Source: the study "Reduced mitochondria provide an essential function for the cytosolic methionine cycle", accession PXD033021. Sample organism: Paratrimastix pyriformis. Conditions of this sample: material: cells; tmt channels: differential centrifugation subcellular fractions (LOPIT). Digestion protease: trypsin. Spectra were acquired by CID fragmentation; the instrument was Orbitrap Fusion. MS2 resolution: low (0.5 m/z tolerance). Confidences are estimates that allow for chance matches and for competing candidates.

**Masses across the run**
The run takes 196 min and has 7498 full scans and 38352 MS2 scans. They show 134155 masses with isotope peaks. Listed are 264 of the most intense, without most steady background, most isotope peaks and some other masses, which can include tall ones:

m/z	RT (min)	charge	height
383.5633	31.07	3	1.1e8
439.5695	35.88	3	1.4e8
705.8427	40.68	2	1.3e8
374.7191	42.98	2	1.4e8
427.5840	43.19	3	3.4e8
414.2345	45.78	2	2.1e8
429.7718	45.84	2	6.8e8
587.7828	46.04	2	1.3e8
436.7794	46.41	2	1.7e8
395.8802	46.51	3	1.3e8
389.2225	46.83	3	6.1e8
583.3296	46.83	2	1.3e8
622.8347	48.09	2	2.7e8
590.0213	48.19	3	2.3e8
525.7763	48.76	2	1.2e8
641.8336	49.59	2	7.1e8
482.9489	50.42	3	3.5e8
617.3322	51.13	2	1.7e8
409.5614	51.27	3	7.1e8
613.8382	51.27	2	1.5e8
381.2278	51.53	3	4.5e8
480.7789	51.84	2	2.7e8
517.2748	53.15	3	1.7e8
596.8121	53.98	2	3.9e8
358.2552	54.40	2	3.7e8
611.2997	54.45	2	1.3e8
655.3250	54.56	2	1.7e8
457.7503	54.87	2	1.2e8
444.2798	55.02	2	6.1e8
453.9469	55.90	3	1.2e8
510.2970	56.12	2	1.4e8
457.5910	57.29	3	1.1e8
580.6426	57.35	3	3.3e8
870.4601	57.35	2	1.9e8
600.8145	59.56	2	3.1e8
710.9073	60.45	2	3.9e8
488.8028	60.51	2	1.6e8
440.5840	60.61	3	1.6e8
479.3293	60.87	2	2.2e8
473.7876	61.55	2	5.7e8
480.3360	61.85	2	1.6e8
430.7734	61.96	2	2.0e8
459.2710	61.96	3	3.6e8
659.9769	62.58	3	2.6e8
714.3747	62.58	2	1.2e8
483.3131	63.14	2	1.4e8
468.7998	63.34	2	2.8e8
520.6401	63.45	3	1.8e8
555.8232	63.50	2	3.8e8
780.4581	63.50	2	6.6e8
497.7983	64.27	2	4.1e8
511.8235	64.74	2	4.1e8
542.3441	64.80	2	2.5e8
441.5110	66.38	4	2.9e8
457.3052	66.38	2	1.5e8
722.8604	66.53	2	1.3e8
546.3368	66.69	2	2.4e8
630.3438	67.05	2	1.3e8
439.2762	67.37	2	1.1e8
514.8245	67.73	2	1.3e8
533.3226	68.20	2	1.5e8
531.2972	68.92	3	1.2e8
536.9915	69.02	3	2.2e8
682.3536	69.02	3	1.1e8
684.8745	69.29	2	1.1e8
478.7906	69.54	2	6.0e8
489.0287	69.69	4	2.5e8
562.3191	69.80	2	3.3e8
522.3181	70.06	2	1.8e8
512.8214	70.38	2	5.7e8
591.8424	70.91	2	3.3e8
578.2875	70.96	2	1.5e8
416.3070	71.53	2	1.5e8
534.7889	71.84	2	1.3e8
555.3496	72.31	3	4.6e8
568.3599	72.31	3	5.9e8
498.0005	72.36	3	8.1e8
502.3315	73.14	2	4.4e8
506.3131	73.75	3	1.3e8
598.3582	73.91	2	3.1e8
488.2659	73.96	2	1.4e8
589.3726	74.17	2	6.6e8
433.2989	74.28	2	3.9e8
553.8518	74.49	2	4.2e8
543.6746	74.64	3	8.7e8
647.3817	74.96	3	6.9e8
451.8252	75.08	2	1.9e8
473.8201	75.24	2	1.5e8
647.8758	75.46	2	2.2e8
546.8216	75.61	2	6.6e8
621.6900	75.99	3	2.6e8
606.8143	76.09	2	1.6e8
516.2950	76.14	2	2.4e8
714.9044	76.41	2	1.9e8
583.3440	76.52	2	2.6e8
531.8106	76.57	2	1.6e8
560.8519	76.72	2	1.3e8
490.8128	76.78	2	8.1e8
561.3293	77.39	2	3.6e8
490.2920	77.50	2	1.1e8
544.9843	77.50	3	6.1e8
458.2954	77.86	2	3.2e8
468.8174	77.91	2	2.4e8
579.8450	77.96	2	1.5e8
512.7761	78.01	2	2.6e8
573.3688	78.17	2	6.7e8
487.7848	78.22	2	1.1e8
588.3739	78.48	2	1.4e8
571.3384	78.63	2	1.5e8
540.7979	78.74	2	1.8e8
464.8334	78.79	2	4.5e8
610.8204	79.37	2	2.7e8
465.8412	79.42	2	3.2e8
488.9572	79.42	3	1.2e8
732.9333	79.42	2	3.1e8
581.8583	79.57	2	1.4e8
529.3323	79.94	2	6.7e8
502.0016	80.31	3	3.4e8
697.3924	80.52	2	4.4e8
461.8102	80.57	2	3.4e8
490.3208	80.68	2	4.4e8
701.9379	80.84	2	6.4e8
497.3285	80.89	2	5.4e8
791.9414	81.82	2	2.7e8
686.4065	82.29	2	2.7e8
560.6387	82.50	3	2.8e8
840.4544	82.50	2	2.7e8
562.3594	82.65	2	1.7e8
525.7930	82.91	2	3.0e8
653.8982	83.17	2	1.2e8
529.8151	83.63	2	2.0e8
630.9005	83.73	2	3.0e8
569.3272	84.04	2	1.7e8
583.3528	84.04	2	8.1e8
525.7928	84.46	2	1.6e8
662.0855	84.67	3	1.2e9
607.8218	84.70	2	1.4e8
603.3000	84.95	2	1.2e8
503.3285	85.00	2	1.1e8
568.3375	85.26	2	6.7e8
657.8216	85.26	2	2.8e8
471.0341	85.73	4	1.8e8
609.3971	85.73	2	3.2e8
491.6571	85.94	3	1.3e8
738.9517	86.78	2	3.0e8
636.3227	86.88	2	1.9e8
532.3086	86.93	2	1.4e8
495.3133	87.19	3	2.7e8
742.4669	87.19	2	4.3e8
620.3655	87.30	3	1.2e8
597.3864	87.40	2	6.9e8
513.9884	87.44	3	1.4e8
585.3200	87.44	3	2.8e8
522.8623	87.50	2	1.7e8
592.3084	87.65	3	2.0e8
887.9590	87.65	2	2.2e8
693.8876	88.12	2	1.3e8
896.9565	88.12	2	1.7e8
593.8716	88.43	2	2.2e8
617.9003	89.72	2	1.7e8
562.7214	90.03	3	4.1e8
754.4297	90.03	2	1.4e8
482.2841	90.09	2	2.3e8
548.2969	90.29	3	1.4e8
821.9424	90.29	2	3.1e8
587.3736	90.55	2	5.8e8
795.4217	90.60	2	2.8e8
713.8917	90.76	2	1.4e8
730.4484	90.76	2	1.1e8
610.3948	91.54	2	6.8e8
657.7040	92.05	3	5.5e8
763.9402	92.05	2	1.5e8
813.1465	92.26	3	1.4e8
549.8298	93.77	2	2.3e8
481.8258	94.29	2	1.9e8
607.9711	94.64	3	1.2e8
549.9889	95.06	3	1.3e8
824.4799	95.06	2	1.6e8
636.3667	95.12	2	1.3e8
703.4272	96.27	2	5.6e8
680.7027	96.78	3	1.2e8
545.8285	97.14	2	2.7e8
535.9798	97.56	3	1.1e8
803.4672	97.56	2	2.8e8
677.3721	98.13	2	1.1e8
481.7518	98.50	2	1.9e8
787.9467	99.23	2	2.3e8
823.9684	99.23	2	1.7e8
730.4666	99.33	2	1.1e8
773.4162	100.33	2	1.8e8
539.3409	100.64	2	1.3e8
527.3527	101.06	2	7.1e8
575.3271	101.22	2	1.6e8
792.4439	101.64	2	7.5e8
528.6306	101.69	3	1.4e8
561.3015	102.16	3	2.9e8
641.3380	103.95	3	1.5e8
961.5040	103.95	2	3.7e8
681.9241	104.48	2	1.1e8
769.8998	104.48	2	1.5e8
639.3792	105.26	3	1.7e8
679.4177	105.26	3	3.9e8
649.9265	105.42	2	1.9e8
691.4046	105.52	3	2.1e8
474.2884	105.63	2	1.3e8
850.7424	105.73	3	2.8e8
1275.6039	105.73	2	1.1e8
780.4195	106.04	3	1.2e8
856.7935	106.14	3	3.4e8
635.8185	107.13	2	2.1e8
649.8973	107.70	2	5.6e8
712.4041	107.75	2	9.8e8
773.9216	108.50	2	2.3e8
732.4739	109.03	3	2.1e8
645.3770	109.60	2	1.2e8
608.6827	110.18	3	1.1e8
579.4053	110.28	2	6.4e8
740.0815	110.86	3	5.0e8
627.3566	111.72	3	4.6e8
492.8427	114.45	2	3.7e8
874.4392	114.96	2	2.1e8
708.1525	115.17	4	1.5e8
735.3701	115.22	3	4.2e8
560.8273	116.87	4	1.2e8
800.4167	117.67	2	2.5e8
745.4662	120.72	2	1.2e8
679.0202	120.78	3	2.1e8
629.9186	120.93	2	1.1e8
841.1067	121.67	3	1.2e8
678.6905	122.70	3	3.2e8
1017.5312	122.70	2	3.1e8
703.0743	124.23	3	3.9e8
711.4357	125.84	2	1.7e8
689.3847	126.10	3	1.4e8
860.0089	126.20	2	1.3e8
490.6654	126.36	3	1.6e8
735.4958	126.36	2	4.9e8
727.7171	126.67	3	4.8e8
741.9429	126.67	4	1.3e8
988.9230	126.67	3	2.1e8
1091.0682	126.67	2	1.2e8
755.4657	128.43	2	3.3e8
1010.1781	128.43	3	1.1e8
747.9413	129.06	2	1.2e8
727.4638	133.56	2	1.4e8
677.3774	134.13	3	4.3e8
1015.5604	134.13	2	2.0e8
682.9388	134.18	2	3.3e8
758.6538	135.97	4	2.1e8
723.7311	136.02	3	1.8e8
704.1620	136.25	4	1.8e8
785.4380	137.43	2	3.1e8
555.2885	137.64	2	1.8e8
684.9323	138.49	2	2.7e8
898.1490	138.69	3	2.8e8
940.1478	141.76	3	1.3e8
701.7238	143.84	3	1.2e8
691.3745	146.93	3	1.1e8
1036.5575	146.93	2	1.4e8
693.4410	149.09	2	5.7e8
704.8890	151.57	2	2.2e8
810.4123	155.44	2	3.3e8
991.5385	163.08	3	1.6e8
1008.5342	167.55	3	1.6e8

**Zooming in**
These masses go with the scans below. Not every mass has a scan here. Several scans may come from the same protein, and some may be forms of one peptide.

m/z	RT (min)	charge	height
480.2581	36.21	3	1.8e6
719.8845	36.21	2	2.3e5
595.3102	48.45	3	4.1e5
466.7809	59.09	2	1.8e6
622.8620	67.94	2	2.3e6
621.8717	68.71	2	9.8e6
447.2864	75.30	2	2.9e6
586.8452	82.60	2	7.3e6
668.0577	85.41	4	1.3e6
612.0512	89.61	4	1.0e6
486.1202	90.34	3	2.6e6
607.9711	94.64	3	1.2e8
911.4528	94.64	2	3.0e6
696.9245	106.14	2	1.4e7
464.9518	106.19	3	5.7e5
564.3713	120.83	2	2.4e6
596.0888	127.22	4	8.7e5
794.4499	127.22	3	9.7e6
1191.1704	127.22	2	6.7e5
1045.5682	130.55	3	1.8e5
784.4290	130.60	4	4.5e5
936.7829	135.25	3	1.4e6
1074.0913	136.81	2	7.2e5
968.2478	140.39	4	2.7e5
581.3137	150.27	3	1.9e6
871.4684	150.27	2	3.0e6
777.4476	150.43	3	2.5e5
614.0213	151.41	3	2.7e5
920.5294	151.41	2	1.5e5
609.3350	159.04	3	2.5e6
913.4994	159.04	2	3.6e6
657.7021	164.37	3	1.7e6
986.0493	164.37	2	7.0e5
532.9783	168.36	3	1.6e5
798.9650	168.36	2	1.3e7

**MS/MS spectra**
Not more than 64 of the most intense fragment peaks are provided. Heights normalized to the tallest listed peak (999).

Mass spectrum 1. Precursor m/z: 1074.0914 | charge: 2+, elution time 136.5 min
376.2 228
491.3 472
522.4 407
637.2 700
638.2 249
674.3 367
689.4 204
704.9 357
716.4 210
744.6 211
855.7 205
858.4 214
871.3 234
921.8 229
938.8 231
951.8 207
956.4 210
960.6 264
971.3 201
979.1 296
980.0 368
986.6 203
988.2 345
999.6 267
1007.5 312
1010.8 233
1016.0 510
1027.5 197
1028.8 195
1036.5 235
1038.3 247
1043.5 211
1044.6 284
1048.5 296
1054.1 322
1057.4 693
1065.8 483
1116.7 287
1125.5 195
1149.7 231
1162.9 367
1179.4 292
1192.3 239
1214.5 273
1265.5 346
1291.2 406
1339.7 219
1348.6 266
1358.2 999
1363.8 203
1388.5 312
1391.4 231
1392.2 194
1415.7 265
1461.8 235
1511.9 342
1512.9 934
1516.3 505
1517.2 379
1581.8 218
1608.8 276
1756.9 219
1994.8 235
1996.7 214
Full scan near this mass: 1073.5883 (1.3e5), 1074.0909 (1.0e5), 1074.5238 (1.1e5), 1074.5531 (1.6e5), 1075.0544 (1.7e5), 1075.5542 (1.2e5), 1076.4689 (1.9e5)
Peak annotations: no ion series assigned
Top hit: unidentified

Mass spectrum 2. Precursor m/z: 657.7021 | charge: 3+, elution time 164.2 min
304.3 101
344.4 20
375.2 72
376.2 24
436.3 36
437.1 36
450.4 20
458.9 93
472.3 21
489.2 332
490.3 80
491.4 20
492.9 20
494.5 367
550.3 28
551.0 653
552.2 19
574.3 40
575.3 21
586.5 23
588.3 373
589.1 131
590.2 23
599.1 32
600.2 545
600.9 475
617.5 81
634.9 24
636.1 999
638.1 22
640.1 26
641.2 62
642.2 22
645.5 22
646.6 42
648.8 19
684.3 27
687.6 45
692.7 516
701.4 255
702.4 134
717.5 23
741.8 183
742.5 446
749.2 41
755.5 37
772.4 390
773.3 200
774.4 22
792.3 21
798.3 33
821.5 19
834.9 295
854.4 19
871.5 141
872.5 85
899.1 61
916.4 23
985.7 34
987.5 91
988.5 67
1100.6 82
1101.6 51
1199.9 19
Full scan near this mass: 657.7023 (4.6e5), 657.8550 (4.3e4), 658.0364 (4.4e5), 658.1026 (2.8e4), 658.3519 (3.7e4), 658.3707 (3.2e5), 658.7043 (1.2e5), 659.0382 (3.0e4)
Peak annotations: 304.3 y2; 375.2 y3; 489.2 y4; 588.3 y5; 701.4 y6; 772.4 y7; 871.5 y8; 436.3 y8++; 492.9 y9++; 574.3 b3; 916.4 b6; 458.9 b6++; 987.5 b7; 1100.6 b8; 551.0 b8++; 600.2 b9++; 636.1 b10++; 692.7 b11++; 741.8 b12++; 834.9 b14++; 899.1 b15++; 376.2 y3 isotope; 490.3 y4 isotope; 589.1 y5 isotope; 702.4 y6 isotope; 773.3 y7 isotope; 872.5 y8 isotope; 988.5 b7 isotope; 1101.6 b8 isotope
Top hit: (+229.16)-MNVLNDALVAIVNAER
Chance of being right: 0.99
Source protein: 40S ribosomal protein S15a (PAPYR_7489, A0ABQ8UJZ8)

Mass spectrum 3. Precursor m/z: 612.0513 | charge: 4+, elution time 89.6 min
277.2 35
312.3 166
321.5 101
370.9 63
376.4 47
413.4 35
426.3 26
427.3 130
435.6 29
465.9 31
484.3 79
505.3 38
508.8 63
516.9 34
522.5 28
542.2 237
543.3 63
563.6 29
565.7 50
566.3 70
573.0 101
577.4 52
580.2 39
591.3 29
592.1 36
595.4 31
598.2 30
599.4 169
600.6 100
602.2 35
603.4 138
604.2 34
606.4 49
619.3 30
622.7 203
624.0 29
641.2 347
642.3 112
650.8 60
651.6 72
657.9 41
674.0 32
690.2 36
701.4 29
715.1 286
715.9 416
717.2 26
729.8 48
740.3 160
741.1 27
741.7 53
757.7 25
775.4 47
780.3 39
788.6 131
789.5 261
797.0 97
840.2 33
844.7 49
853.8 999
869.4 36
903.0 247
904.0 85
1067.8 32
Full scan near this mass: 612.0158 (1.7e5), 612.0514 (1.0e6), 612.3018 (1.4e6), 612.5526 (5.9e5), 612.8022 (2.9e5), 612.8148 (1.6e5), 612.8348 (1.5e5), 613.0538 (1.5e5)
Peak annotations: 312.3 y2; 427.3 y3; 542.2 y4; 641.2 y5; 321.5 y5++; 869.4 y7; 797.0 y13++; 622.7 b8++; 715.1 b10++; 853.8 b12++; 903.0 b13++; 1067.8 b16++; 740.3 y6 or y12++; 543.3 y4 isotope; 642.3 y5 isotope
Top hit: (+229.16)-VMQQHNYIGEFEVVDDHR
Chance of being right: 0.99
Source protein: 40S ribosomal protein S15a (PAPYR_7489, A0ABQ8UJZ8)

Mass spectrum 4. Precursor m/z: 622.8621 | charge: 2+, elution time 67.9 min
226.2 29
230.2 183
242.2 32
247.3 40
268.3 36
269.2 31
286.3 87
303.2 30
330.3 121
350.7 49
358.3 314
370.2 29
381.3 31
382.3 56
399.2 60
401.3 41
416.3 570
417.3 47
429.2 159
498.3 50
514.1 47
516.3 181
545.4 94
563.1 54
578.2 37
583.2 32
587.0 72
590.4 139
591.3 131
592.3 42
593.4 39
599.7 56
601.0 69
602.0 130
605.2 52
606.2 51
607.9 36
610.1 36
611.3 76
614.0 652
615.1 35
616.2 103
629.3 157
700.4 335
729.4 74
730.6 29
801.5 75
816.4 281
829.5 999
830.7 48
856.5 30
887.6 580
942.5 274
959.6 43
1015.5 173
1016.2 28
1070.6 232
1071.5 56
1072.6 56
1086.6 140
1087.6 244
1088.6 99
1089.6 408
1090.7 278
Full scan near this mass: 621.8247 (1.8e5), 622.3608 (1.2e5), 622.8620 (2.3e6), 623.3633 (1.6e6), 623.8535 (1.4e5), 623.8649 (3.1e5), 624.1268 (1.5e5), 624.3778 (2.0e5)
Peak annotations: 303.2 y2; 416.3 y3; 545.4 y4; 616.2 y5; 729.4 y6; 816.4 y7; 887.6 y8; 358.3 b1; 429.2 b2; 516.3 b3; 629.3 b4; 700.4 b5; 829.5 b6; 942.5 b7; 1070.6 b8; 399.2 y3-NH3; 498.3 b3-H2O; 611.3 b4-H2O; 330.3 a1; 401.3 a2; 801.5 a6; 614.0 prec-H2O++; 417.3 y3 isotope; 730.6 y6 isotope; 830.7 b6 isotope; 1071.5 b8 isotope
Top hit: (+229.16)-QASLAELQR
Chance of being right: 0.99
Source protein: Uncharacterized protein (PAPYR_5148, A0ABQ8UIM6)

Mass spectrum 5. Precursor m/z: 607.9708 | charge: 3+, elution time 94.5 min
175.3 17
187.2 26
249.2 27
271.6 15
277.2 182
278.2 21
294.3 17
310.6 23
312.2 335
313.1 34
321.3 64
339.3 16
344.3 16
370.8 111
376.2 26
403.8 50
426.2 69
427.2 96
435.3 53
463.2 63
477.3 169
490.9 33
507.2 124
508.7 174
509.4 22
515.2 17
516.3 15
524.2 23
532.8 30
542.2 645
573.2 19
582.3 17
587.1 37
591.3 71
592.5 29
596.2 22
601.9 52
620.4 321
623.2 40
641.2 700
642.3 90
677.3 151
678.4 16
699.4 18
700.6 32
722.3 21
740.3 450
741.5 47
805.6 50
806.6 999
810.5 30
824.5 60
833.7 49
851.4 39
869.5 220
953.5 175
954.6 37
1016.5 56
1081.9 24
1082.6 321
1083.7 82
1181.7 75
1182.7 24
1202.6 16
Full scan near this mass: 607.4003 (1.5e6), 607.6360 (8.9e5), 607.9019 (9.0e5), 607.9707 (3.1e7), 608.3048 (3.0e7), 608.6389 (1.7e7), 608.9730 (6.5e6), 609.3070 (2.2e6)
Compared with scan 3, the neutral mass is about 623.29 Da lighter. Recurring here: scan 3's y2, y3, y4, y5, y5++ and y7. Moved by the same mass, divided by the ion's charge: that scan's b13++ to 591.3 (b8++ here).
Peak annotations: 312.2 y2; 427.2 y3; 542.2 y4; 641.2 y5; 321.3 y5++; 370.8 y6++; 869.5 y7; 435.3 y7++; 1016.5 y8; 508.7 y8++; 1202.6 y10; 601.9 y10++; 344.3 b1; 507.2 b2; 620.4 b3; 677.3 b4; 806.6 b5; 953.5 b6; 477.3 b6++; 1082.6 b7; 1181.7 b8; 591.3 b8++; 824.5 b12++; 524.2 y4-H2O; 532.8 b7-H2O++; 740.3 y6 or y12++; 642.3 y5 isotope; 678.4 b4 isotope; 954.6 b6 isotope; 1083.7 b7 isotope; 1182.7 b8 isotope
Top hit: (+229.16)-NYIGEFEVVDDHR
Chance of being right: 0.99
Source protein: 40S ribosomal protein S15a (PAPYR_7489, A0ABQ8UJZ8)

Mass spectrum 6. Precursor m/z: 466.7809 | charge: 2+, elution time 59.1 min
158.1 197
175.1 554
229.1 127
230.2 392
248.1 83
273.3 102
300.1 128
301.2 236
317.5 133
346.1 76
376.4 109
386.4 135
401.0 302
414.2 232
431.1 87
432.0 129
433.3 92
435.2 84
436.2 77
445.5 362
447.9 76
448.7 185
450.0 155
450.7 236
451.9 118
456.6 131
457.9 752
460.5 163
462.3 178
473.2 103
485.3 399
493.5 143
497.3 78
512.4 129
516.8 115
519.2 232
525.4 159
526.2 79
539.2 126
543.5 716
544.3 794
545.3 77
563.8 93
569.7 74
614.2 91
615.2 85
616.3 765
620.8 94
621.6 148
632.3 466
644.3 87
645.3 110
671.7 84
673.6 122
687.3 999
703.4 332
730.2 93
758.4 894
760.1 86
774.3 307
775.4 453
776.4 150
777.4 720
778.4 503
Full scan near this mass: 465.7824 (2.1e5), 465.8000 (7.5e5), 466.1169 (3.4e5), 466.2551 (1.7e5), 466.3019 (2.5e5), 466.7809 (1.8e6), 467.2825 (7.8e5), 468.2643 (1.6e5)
Peak annotations: 175.1 y1; 519.2 y5; 632.3 y6; 301.2 b1; 414.2 b2; 485.3 b3; 616.3 b4; 687.3 b5; 758.4 b6; 229.1 y2-NH3; 457.9 prec-H2O++
Top hit: (+229.16)-ALAMAAR
Chance of being right: 0.98
Source protein: Uncharacterized protein (PAPYR_5148, A0ABQ8UIM6)

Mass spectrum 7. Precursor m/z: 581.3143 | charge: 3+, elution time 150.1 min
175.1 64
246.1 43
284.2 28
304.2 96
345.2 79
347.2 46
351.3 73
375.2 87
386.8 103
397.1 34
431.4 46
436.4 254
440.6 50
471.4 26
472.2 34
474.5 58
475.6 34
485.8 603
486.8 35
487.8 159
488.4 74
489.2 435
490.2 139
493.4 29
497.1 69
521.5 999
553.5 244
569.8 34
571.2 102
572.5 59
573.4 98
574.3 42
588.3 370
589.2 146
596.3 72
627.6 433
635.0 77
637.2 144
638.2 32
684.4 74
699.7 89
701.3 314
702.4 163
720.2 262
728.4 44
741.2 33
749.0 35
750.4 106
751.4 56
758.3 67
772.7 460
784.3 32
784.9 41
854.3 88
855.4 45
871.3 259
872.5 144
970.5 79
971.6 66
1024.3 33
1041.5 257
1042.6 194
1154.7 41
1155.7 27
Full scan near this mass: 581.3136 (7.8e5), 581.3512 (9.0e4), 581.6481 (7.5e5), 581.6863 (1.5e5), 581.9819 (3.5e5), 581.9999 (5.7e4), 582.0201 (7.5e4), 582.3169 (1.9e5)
Relative to scan 2, this peptide measures about 229.16 Da lighter. Shared peaks include that scan's y2, y3, y4, y5, y6 and y7. Shifted by that mass, divided by the ion's charge: scan 2's b3 to 345.2, b7 to 758.3, b9++ to 485.8, b10++ to 521.5, b12++ to 627.6.
Peak annotations: 175.1 y1; 304.2 y2; 375.2 y3; 489.2 y4; 588.3 y5; 701.3 y6; 351.3 y6++; 772.7 y7; 386.8 y7++; 699.7 y13++; 749.0 y14++; 246.1 b2; 345.2 b3; 758.3 b7; 970.5 b9; 485.8 b9++; 1041.5 b10; 521.5 b10++; 1154.7 b11; 627.6 b12++; 720.2 b14++; 472.2 y4-NH3; 571.2 y5-NH3; 741.2 b7-NH3; 436.4 y8++ or b8++; 854.3 b8-NH3 or y8-NH3; 871.3 b8 or y8; 490.2 y4 isotope; 589.2 y5 isotope; 702.4 y6 isotope; 1042.6 b10 isotope; 1155.7 b11 isotope
Top hit: MNVLNDALVAIVNAER
Chance of being right: 0.99
Source protein: 40S ribosomal protein S15a (PAPYR_7489, A0ABQ8UJZ8)

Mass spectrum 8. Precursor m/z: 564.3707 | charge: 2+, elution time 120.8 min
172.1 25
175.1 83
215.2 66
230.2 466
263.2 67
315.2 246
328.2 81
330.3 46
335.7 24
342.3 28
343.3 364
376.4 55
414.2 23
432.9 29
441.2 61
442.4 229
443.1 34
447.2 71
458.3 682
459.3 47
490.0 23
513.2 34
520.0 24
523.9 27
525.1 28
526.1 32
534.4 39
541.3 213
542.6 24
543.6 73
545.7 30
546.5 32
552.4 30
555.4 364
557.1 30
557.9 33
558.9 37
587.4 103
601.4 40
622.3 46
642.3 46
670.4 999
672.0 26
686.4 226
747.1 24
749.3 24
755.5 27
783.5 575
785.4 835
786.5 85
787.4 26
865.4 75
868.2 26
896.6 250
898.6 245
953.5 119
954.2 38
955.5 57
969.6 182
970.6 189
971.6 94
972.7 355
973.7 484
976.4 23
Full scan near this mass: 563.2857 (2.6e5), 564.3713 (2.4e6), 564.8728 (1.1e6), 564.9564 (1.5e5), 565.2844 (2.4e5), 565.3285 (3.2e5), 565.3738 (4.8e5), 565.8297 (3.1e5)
Peak annotations: 175.1 y1; 458.3 y4; 587.4 y5; 686.4 y6; 785.4 y7; 343.3 b1; 442.4 b2; 541.3 b3; 670.4 b4; 783.5 b5; 896.6 b6; 953.5 b7; 215.2 y2-NH3; 328.2 y3-NH3; 441.2 y4-NH3; 315.2 a1; 755.5 a5; 555.4 prec-H2O++; 459.3 y4 isotope; 786.5 y7 isotope
Top hit: (+229.16)-IVVELLGR
Chance of being right: 0.99
Source protein: 40S ribosomal protein S15a (PAPYR_7489, A0ABQ8UJZ8)

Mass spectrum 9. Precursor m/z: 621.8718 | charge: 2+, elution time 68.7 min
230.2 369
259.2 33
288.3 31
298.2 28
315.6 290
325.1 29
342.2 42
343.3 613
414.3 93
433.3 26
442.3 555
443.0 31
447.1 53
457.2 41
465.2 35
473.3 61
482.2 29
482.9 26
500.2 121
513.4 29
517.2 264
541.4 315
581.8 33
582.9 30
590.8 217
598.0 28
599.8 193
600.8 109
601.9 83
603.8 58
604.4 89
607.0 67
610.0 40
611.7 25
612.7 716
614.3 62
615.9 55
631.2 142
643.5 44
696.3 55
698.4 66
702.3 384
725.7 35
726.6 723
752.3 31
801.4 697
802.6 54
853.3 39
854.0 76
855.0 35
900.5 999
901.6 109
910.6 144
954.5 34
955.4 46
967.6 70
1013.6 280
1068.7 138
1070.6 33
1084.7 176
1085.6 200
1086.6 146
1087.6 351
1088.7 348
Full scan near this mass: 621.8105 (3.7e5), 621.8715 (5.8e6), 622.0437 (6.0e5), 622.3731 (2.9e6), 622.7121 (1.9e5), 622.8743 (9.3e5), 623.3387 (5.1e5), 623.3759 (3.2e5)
Peak annotations: 517.2 y5; 631.2 y6; 702.3 y7; 801.4 y8; 900.5 y9; 343.3 b1; 442.3 b2; 541.4 b3; 726.6 b5; 910.6 b7; 967.6 b8; 1068.7 b9; 500.2 y5-NH3; 614.3 y6-NH3; 414.3 a2; 513.4 a3; 612.7 prec-H2O++; 901.6 y9 isotope
Top hit: (+229.16)-LVVANPSGTR
Chance of being right: 0.99
Source protein: Signal recognition particle 9 kDa protein (PAPYR_4414, A0ABQ8UQP1)

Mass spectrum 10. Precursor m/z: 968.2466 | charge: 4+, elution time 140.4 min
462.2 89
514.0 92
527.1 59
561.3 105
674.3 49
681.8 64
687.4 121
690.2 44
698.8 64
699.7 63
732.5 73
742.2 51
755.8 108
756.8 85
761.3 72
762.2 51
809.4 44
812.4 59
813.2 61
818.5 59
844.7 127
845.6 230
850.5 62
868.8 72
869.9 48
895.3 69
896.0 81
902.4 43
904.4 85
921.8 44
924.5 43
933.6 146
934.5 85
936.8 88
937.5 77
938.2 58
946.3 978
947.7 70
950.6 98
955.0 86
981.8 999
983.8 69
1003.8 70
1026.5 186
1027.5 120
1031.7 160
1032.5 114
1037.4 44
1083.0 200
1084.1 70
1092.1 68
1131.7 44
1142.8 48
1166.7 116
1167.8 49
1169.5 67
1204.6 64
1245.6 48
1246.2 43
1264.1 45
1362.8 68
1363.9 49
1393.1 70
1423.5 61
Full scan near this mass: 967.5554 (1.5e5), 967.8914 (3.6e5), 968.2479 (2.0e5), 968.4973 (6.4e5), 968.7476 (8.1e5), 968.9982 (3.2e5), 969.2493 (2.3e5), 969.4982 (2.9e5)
Peak annotations: 462.2 y4; 561.3 y5; 674.3 y6; 761.3 y7; 1166.7 y10; 1362.8 y12; 681.8 y12++; 981.8 y18++; 1083.0 y20++; 687.4 b4; 1026.5 b7; 514.0 b7++; 955.0 b17++; 946.3 b17-H2O++; 1245.6 b23-H2O++; 1027.5 b7 isotope; 1167.8 y10 isotope; 1363.9 y12 isotope
Top hit: (+229.16)-IAIC(+57.02)PNQPPTAAATATTPPASSC(+57.02)PVYELSIVEASR
Chance of being right: 0.90
Source protein: Uncharacterized protein (PAPYR_4777, A0ABQ8UPI6)

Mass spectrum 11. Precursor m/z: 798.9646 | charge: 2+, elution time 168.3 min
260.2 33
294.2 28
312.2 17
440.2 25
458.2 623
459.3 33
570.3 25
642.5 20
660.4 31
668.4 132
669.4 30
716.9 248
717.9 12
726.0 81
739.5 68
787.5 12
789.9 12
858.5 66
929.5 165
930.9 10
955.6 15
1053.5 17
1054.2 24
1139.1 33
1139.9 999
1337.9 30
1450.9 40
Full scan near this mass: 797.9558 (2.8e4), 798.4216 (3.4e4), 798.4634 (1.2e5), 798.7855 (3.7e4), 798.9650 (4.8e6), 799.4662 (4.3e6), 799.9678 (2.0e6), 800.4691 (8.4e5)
Peak annotations: 260.2 y2; 458.2 y4; 668.4 y6; 739.5 y7; 955.6 y9; 642.5 b3; 858.5 b5; 929.5 b6; 1139.9 b8; 1337.9 b10; 1450.9 b11; 440.2 y4-H2O; 459.3 y4 isotope; 669.4 y6 isotope
Top hit: (+229.16)-IWLSEAPIPTLQ
Chance of being right: 0.99
Source protein: Nicotinate phosphoribosyltransferase (PAPYR_260, A0ABQ8UV92)

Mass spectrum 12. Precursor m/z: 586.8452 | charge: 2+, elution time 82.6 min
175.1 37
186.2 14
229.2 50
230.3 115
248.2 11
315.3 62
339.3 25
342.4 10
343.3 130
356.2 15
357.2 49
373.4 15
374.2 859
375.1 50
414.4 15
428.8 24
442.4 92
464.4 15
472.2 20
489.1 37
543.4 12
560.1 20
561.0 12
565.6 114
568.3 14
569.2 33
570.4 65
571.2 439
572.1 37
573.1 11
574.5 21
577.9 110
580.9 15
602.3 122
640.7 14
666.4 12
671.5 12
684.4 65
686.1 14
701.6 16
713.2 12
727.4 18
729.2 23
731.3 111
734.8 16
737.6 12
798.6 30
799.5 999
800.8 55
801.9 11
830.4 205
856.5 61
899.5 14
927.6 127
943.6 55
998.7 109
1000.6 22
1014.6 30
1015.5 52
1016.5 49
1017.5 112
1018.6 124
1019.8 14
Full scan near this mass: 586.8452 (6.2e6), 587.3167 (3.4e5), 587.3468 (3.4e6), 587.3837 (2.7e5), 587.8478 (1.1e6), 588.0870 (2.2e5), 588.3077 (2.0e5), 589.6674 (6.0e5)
Peak annotations: 175.1 y1; 374.2 y4; 489.1 y5; 602.3 y6; 731.3 y7; 830.4 y8; 343.3 b1; 442.4 b2; 571.2 b3; 684.4 b4; 799.5 b5; 856.5 b6; 927.6 b7; 998.7 b8; 229.2 y2-NH3; 472.2 y5-NH3; 315.3 a1; 577.9 prec-H2O++; 375.1 y4 isotope; 572.1 b3 isotope
Top hit: (+229.16)-LVEIDGAAR
Chance of being right: 0.99
Source protein: Nicotinate phosphoribosyltransferase (PAPYR_260, A0ABQ8UV92)

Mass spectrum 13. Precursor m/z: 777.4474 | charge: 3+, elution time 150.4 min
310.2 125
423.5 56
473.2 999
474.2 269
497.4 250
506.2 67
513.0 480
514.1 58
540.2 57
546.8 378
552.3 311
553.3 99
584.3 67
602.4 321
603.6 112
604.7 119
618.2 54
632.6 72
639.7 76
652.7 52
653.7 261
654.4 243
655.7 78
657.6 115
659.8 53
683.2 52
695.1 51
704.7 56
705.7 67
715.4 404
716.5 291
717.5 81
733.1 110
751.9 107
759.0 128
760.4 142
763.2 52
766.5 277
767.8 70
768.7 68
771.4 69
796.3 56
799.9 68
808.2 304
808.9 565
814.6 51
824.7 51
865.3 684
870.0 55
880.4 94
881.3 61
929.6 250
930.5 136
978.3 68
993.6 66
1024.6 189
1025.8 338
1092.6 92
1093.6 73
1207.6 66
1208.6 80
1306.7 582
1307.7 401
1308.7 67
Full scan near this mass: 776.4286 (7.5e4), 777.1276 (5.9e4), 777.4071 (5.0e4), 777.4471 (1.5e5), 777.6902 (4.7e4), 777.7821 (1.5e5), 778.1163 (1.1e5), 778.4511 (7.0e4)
Peak annotations: 473.2 y2; 602.4 y3; 715.4 y4; 814.6 y5; 1024.6 y7; 513.0 y7++; 618.2 b4; 880.4 b6; 993.6 b7; 497.4 b7++; 1092.6 b8; 546.8 b8++; 1207.6 b9; 604.7 b9++; 1306.7 b10; 653.7 b10++; 759.0 b12++; 808.9 b13++; 865.3 b14++; 929.6 b15++; 584.3 y3-H2O; 474.2 y2 isotope; 603.6 y3 isotope; 881.3 b6 isotope; 1093.6 b8 isotope; 1307.7 b10 isotope
Top hit: (+229.16)-ESGDVYLVDVPLVIEPK(+229.16)
Chance of being right: 0.99
Source protein: Dynactin subunit 4 (PAPYR_8061, A0ABQ8UG48)

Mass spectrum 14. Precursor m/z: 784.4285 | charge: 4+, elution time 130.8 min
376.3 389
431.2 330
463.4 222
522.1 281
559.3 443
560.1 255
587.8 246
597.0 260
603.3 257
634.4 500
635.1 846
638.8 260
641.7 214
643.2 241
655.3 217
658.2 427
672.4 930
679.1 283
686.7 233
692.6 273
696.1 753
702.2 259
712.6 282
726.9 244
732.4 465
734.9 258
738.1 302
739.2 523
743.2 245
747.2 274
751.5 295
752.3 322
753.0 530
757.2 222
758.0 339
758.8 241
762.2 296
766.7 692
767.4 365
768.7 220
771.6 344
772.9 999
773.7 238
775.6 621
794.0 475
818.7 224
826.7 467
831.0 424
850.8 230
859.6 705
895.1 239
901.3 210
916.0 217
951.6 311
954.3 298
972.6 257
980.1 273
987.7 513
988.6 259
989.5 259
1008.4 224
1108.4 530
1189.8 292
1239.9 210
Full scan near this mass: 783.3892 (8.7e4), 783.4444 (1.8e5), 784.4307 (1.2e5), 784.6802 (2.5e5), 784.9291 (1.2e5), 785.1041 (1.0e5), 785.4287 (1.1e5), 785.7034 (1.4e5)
Peak annotations: 431.2 y3; 559.3 y4; 658.2 y5; 738.1 y12++; 766.7 b13++; 831.0 b14++; 895.1 b15++; 951.6 b16++; 1008.4 b17++; 1108.4 b19++; 1189.8 b20++
Top hit: (+229.16)-RPPVAPGGDSQQLQQLLAEYVVQQQR
Chance of being right: 0.90
Source protein: G-protein-coupled receptor family protein (PAPYR_76, A0ABQ8UYM0)

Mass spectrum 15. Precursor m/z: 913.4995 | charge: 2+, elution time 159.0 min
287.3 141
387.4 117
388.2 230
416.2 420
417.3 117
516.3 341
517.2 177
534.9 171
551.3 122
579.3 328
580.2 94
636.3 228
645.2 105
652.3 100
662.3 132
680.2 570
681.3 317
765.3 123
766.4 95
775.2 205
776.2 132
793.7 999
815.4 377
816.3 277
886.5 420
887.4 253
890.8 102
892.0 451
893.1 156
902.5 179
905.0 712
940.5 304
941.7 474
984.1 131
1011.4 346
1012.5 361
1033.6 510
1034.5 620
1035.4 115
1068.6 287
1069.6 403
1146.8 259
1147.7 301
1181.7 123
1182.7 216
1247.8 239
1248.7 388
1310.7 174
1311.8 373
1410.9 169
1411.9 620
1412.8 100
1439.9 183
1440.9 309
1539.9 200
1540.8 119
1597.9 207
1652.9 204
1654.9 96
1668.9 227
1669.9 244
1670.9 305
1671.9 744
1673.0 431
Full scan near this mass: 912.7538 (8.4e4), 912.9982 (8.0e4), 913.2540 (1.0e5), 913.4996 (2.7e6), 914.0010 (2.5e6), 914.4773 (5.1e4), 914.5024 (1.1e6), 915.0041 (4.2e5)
Peak annotations: 387.4 y3; 516.3 y4; 645.2 y5; 815.4 y7; 886.5 y8; 1033.6 y9; 1146.8 y10; 1247.8 y11; 1410.9 y12; 1539.9 y13; 287.3 b1; 416.2 b2; 579.3 b3; 680.2 b4; 940.5 b6; 1011.4 b7; 1068.6 b8; 1181.7 b9; 1310.7 b10; 662.3 b4-H2O; 388.2 a2; 551.3 a3; 652.3 a4; 765.3 a5; 905.0 prec-H2O++; 417.3 b2 isotope; 580.2 b3 isotope; 681.3 b4 isotope; 887.4 y8 isotope; 1540.8 y13 isotope
Top hit: (+229.16)-GEYTIFAGLEEVLR
Chance of being right: 0.99
Source protein: Nicotinate phosphoribosyltransferase (PAPYR_260, A0ABQ8UV92)

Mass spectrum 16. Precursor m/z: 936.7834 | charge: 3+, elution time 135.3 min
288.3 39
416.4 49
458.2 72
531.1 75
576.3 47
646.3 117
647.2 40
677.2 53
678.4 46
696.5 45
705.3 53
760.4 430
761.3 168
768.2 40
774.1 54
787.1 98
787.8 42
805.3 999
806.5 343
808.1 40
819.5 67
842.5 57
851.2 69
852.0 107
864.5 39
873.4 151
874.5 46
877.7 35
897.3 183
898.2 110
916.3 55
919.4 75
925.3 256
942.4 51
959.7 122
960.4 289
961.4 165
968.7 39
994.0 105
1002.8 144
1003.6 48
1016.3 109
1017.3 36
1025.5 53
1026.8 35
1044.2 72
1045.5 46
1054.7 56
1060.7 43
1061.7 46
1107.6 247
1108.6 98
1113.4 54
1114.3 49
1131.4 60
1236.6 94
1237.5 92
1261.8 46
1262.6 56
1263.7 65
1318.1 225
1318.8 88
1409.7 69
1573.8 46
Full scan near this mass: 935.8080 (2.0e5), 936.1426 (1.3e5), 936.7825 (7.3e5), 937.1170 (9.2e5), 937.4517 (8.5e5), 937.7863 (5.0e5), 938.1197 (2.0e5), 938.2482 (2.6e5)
Peak annotations: 288.3 y2; 416.4 y3; 646.3 y5; 760.4 y6; 873.4 y7; 960.4 y8; 1107.6 y9; 1236.6 y10; 774.1 y12++; 1002.8 y17++; 576.3 b3; 677.2 b4; 805.3 b5; 1060.7 b8; 1262.6 b10; 1409.7 b11; 705.3 b11++; 787.1 b12++; 968.7 b15++; 696.5 b11-H2O++; 842.5 b13-H2O++; 1016.3 b16-H2O++; 925.3 y15++ or b14++; 959.7 b15-H2O++ or b7; 647.2 y5 isotope; 761.3 y6 isotope; 874.5 y7 isotope; 961.4 y8 isotope; 1108.6 y9 isotope; 1237.5 y10 isotope
Top hit: (+229.16)-FQATQPGTSDFYEFSLNDDQLR
Chance of being right: 0.99
Source protein: Uncharacterized protein (PAPYR_5148, A0ABQ8UIM6)

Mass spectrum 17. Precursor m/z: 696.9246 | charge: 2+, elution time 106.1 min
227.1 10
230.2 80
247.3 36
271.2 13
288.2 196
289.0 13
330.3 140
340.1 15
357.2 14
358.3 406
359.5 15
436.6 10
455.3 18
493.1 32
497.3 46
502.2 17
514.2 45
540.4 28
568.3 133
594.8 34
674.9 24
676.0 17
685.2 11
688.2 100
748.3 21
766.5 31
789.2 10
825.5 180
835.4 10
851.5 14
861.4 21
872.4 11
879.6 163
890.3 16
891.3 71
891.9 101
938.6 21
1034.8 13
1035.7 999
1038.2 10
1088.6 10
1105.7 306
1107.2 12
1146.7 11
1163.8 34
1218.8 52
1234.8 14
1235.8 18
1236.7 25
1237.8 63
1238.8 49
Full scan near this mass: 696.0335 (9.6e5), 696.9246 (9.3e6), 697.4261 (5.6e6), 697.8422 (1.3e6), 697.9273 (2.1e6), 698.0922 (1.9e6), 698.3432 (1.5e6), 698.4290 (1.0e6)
Peak annotations: 288.2 y2; 514.2 y4; 825.5 y7; 938.6 y8; 1035.7 y9; 358.3 b1; 568.3 b3; 766.5 b5; 879.6 b6; 1105.7 b8; 1218.8 b9; 497.3 y4-NH3; 748.3 b5-H2O; 861.4 b6-H2O; 330.3 a1; 540.4 a3; 688.2 prec-H2O++
Top hit: (+229.16)-QPLPTLPEIR
Chance of being right: 0.99
Source protein: Nicotinate phosphoribosyltransferase (PAPYR_260, A0ABQ8UV92)

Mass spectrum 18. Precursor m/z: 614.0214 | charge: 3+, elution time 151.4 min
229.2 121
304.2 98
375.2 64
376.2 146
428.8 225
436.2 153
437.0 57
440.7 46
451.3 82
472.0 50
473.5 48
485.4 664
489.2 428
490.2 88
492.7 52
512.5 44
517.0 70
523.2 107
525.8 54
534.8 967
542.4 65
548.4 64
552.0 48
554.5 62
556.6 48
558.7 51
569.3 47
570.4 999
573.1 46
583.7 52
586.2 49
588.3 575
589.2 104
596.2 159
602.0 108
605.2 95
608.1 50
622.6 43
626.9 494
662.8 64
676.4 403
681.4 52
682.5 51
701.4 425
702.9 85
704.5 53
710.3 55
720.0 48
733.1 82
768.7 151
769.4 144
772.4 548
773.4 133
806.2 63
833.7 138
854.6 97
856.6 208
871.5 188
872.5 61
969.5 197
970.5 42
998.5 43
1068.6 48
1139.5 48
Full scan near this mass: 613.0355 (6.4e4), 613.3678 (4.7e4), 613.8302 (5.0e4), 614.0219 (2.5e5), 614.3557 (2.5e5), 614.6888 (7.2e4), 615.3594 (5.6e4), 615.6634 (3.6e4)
Compared with scan 7, the neutral mass is about 98.12 Da heavier. The peaks in common include scan 7's y2, y3, y4, y5, y6 and y7. Moved by the same mass, divided by the ion's charge: scan 7's b7 to 856.6 (b6 here), b9 to 1068.6 (b8 here), b9++ to 534.8 (b8++ here), b10 to 1139.5 (b9 here), b10++ to 570.4 (b9++ here).
Peak annotations: 304.2 y2; 375.2 y3; 489.2 y4; 588.3 y5; 701.4 y6; 772.4 y7; 871.5 y8; 436.2 y8++; 492.7 y9++; 856.6 b6; 428.8 b6++; 969.5 b7; 485.4 b7++; 1068.6 b8; 534.8 b8++; 1139.5 b9; 570.4 b9++; 626.9 b10++; 676.4 b11++; 769.4 b13++; 833.7 b14++; 525.8 b8-H2O++; 490.2 y4 isotope; 589.2 y5 isotope; 773.4 y7 isotope; 872.5 y8 isotope; 970.5 b7 isotope
Top hit: (+229.16)-NVLNDALVAIVNAER
Chance of being right: 0.99
Source protein: 40S ribosomal protein S15a (PAPYR_7489, A0ABQ8UJZ8)

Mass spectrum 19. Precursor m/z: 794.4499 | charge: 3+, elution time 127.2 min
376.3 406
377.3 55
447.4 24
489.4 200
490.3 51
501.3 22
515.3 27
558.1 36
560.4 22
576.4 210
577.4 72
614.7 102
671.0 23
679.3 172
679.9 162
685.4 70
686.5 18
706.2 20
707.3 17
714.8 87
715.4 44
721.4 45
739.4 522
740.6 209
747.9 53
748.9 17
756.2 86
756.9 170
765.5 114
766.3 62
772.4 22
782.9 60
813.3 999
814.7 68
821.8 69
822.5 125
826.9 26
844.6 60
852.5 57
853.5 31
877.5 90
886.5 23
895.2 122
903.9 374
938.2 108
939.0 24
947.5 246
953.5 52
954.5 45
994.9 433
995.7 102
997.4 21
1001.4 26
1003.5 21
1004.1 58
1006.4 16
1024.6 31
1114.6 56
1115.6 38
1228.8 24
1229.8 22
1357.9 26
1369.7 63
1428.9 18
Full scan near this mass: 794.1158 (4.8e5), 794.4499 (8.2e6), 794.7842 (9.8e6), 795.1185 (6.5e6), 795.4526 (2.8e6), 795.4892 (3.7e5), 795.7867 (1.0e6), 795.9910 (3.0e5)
Peak annotations: 376.3 y1; 489.4 y2; 576.4 y3; 739.4 y4; 852.5 y5; 953.5 y6; 1024.6 y7; 515.3 b3; 685.4 b5; 772.4 b6; 886.5 b7; 1001.4 b8; 1114.6 b9; 558.1 b9++; 1228.8 b10; 614.7 b10++; 679.3 b11++; 1428.9 b12; 714.8 b12++; 765.5 b13++; 903.9 b15++; 947.5 b16++; 1003.5 b17++; 721.4 y4-H2O; 813.3 b14-H2O++; 938.2 b16-H2O++; 994.9 b17-H2O++; 756.9 b13-H2O++ or b13-NH3++; 377.3 y1 isotope; 490.3 y2 isotope; 686.5 b5 isotope; 740.6 y4 isotope; 853.5 y5 isotope; 1115.6 b9 isotope; 1229.8 b10 isotope
Top hit: (+229.16)-ATIVASNDLNEATIYSLK(+229.16)
Chance of being right: 0.99
Source protein: Nicotinate phosphoribosyltransferase (PAPYR_260, A0ABQ8UV92)

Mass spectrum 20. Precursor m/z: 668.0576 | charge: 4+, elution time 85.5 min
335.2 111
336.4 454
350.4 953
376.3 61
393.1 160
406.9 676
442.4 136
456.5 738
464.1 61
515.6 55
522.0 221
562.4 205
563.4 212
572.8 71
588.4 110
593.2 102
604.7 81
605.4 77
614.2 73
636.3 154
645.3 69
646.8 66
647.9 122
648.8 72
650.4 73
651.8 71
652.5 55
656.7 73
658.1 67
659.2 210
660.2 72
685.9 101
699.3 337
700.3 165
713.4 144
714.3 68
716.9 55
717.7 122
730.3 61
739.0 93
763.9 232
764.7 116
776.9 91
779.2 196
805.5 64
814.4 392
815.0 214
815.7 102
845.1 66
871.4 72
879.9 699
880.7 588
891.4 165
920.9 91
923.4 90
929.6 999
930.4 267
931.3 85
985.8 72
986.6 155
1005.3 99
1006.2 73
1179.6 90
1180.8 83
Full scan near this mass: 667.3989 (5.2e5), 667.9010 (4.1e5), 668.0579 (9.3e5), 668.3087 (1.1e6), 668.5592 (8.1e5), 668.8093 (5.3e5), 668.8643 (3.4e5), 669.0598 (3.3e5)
Peak annotations: 335.2 y2; 464.1 y3; 593.2 y4; 730.3 y5; 845.1 y6; 1005.3 y7; 588.4 y9++; 713.4 y11++; 763.9 y12++; 814.4 y13++; 879.9 y14++; 929.6 y15++; 985.8 y16++; 562.4 b3; 699.3 b4; 350.4 b4++; 406.9 b5++; 456.5 b6++; 522.0 b7++; 776.9 b12++; 779.2 b18+++; 805.5 y13-H2O++; 739.0 b11-H2O++; 700.3 b4 isotope; 1006.2 y7 isotope
Top hit: (+229.16)-QFGHIVMTTSYGIC(+57.02)DHEEC(+57.02)R
Chance of being right: 0.99
Source protein: 40S ribosomal protein S15a (PAPYR_7489, A0ABQ8UJZ8)

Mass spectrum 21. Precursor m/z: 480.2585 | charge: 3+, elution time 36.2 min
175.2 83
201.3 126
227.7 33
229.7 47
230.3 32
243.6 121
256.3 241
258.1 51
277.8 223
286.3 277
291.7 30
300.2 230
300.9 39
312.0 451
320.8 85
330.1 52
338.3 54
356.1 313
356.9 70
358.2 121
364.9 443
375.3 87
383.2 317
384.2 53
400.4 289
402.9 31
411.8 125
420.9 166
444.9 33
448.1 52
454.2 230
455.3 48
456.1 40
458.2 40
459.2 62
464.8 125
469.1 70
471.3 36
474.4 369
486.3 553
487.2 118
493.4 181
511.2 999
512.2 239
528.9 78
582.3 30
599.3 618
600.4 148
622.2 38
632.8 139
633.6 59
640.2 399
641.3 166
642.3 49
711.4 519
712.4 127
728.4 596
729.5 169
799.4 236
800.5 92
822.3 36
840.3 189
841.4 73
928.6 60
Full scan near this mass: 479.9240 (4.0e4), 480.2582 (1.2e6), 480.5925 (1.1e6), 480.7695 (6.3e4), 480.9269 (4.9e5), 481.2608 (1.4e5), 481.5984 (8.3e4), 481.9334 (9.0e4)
Peak annotations: 175.2 y1; 383.2 y3; 454.2 y4; 227.7 y4++; 511.2 y5; 256.3 y5++; 640.2 y6; 320.8 y6++; 711.4 y7; 356.1 y7++; 840.3 y8; 420.9 y8++; 358.2 b1; 486.3 b2; 599.3 b3; 300.2 b3++; 728.4 b4; 364.9 b4++; 799.4 b5; 400.4 b5++; 928.6 b6; 464.8 b6++; 493.4 b7++; 528.9 b8++; 632.8 b10++; 822.3 y8-H2O; 411.8 y8-H2O++; 582.3 b3-NH3; 330.1 a1; 458.2 a2; 474.4 prec-H2O+++; 384.2 y3 isotope; 455.3 y4 isotope; 487.2 b2 isotope; 512.2 y5 isotope; 600.4 b3 isotope; 641.3 y6 isotope; 712.4 y7 isotope; 729.5 b4 isotope; 800.5 b5 isotope; 841.4 y8 isotope
Top hit: (+229.16)-QQIEAEGAAHR
Chance of being right: 0.99
Source protein: Uncharacterized protein (PAPYR_5148, A0ABQ8UIM6)

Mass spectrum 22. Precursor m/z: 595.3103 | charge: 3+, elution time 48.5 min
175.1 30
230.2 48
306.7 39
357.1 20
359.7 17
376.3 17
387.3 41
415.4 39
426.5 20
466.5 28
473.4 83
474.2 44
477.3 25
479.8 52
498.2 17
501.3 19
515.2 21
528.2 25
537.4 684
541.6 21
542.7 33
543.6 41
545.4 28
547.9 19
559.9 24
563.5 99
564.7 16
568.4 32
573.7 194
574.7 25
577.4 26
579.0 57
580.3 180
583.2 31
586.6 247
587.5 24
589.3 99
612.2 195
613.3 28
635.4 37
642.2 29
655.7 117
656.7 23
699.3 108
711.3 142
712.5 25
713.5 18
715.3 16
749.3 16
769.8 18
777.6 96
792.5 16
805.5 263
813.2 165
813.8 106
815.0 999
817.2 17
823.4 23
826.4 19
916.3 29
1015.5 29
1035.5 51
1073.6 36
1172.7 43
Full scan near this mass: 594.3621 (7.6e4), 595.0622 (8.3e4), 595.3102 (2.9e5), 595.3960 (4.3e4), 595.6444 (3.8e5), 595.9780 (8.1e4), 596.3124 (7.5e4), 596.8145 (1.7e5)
Peak annotations: 175.1 y1; 387.3 y3; 515.2 y4; 612.2 y5; 306.7 y5++; 711.3 y6; 826.4 y7; 542.7 y9++; 415.4 b6++; 479.8 b7++; 1073.6 b8; 537.4 b8++; 1172.7 b9; 635.4 b10++; 699.3 b11++; 805.5 b13++; 586.6 y10++ or b9++; 589.3 prec-H2O+++; 712.5 y6 isotope
Top hit: (+229.16)-RVAGSEEDVPQPDR
Chance of being right: 0.99
Source protein: Nicotinate phosphoribosyltransferase (PAPYR_260, A0ABQ8UV92)

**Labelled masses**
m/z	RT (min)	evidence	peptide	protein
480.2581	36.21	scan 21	(+229.16)-QQIEAEGAAHR	Uncharacterized protein (A0ABQ8UIM6)
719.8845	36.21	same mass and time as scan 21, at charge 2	(+229.16)-QQIEAEGAAHR	Uncharacterized protein (A0ABQ8UIM6)
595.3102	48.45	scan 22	(+229.16)-RVAGSEEDVPQPDR	Nicotinate phosphoribosyltransferase (A0ABQ8UV92)
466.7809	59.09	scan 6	(+229.16)-ALAMAAR	Uncharacterized protein (A0ABQ8UIM6)
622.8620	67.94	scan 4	(+229.16)-QASLAELQR	Uncharacterized protein (A0ABQ8UIM6)
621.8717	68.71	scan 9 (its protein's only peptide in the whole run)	(+229.16)-LVVANPSGTR	Signal recognition particle 9 kDa protein (A0ABQ8UQP1) (rests on one peptide)
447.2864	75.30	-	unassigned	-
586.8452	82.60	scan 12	(+229.16)-LVEIDGAAR	Nicotinate phosphoribosyltransferase (A0ABQ8UV92)
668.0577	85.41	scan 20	(+229.16)-QFGHIVMTTSYGIC(+57.02)DHEEC(+57.02)R	40S ribosomal protein S15a (A0ABQ8UJZ8)
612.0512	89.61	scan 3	(+229.16)-VMQQHNYIGEFEVVDDHR	40S ribosomal protein S15a (A0ABQ8UJZ8)
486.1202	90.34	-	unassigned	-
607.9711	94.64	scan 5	(+229.16)-NYIGEFEVVDDHR	40S ribosomal protein S15a (A0ABQ8UJZ8)
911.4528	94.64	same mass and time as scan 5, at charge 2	(+229.16)-NYIGEFEVVDDHR	40S ribosomal protein S15a (A0ABQ8UJZ8)
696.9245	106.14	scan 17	(+229.16)-QPLPTLPEIR	Nicotinate phosphoribosyltransferase (A0ABQ8UV92)
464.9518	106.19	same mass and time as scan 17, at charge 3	(+229.16)-QPLPTLPEIR	Nicotinate phosphoribosyltransferase (A0ABQ8UV92)
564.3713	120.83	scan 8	(+229.16)-IVVELLGR	40S ribosomal protein S15a (A0ABQ8UJZ8)
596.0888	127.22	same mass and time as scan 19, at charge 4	(+229.16)-ATIVASNDLNEATIYSLK(+229.16)	Nicotinate phosphoribosyltransferase (A0ABQ8UV92)
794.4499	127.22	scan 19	(+229.16)-ATIVASNDLNEATIYSLK(+229.16)	Nicotinate phosphoribosyltransferase (A0ABQ8UV92)
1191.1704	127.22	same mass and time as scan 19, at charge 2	(+229.16)-ATIVASNDLNEATIYSLK(+229.16)	Nicotinate phosphoribosyltransferase (A0ABQ8UV92)
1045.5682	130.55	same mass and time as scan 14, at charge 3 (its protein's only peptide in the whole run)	(+229.16)-RPPVAPGGDSQQLQQLLAEYVVQQQR	G-protein-coupled receptor family protein (A0ABQ8UYM0) (rests on one peptide)
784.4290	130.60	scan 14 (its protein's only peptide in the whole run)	(+229.16)-RPPVAPGGDSQQLQQLLAEYVVQQQR	G-protein-coupled receptor family protein (A0ABQ8UYM0) (rests on one peptide)
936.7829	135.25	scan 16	(+229.16)-FQATQPGTSDFYEFSLNDDQLR	Uncharacterized protein (A0ABQ8UIM6)
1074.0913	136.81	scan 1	unassigned	-
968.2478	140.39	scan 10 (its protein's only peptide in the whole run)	(+229.16)-IAIC(+57.02)PNQPPTAAATATTPPASSC(+57.02)PVYELSIVEASR	Uncharacterized protein (A0ABQ8UPI6) (rests on one peptide)
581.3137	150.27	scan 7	MNVLNDALVAIVNAER	40S ribosomal protein S15a (A0ABQ8UJZ8)
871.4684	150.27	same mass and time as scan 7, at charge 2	MNVLNDALVAIVNAER	40S ribosomal protein S15a (A0ABQ8UJZ8)
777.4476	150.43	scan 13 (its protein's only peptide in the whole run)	(+229.16)-ESGDVYLVDVPLVIEPK(+229.16)	Dynactin subunit 4 (A0ABQ8UG48) (rests on one peptide)
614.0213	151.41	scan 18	(+229.16)-NVLNDALVAIVNAER	40S ribosomal protein S15a (A0ABQ8UJZ8)
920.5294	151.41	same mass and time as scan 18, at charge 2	(+229.16)-NVLNDALVAIVNAER	40S ribosomal protein S15a (A0ABQ8UJZ8)
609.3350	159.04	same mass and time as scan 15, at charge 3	(+229.16)-GEYTIFAGLEEVLR	Nicotinate phosphoribosyltransferase (A0ABQ8UV92)
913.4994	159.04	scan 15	(+229.16)-GEYTIFAGLEEVLR	Nicotinate phosphoribosyltransferase (A0ABQ8UV92)
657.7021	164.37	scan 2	(+229.16)-MNVLNDALVAIVNAER	40S ribosomal protein S15a (A0ABQ8UJZ8)
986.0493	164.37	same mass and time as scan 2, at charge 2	(+229.16)-MNVLNDALVAIVNAER	40S ribosomal protein S15a (A0ABQ8UJZ8)
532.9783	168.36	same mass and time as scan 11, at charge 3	(+229.16)-IWLSEAPIPTLQ	Nicotinate phosphoribosyltransferase (A0ABQ8UV92)
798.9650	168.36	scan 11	(+229.16)-IWLSEAPIPTLQ	Nicotinate phosphoribosyltransferase (A0ABQ8UV92)

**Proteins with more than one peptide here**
- Scans 2, 3, 5, 7, 8, 18 and 20: 6 peptides of 40S ribosomal protein S15a (PAPYR_7489, A0ABQ8UJZ8). These scans cover residues 4-19, 40-57, 61-68 and 98-117 of its 130 residues.
- Scans 4, 6, 16 and 21: 4 peptides of Uncharacterized protein (PAPYR_5148, A0ABQ8UIM6). These scans cover residues 30-51, 269-277, 314-324 and 623-629 of its 656 residues.
- Scans 11, 12, 15, 17, 19 and 22: 6 peptides of Nicotinate phosphoribosyltransferase (PAPYR_260, A0ABQ8UV92). These scans cover residues 52-65, 343-360, 390-398, 433-446, 481-490 and 528-539 of its 539 residues.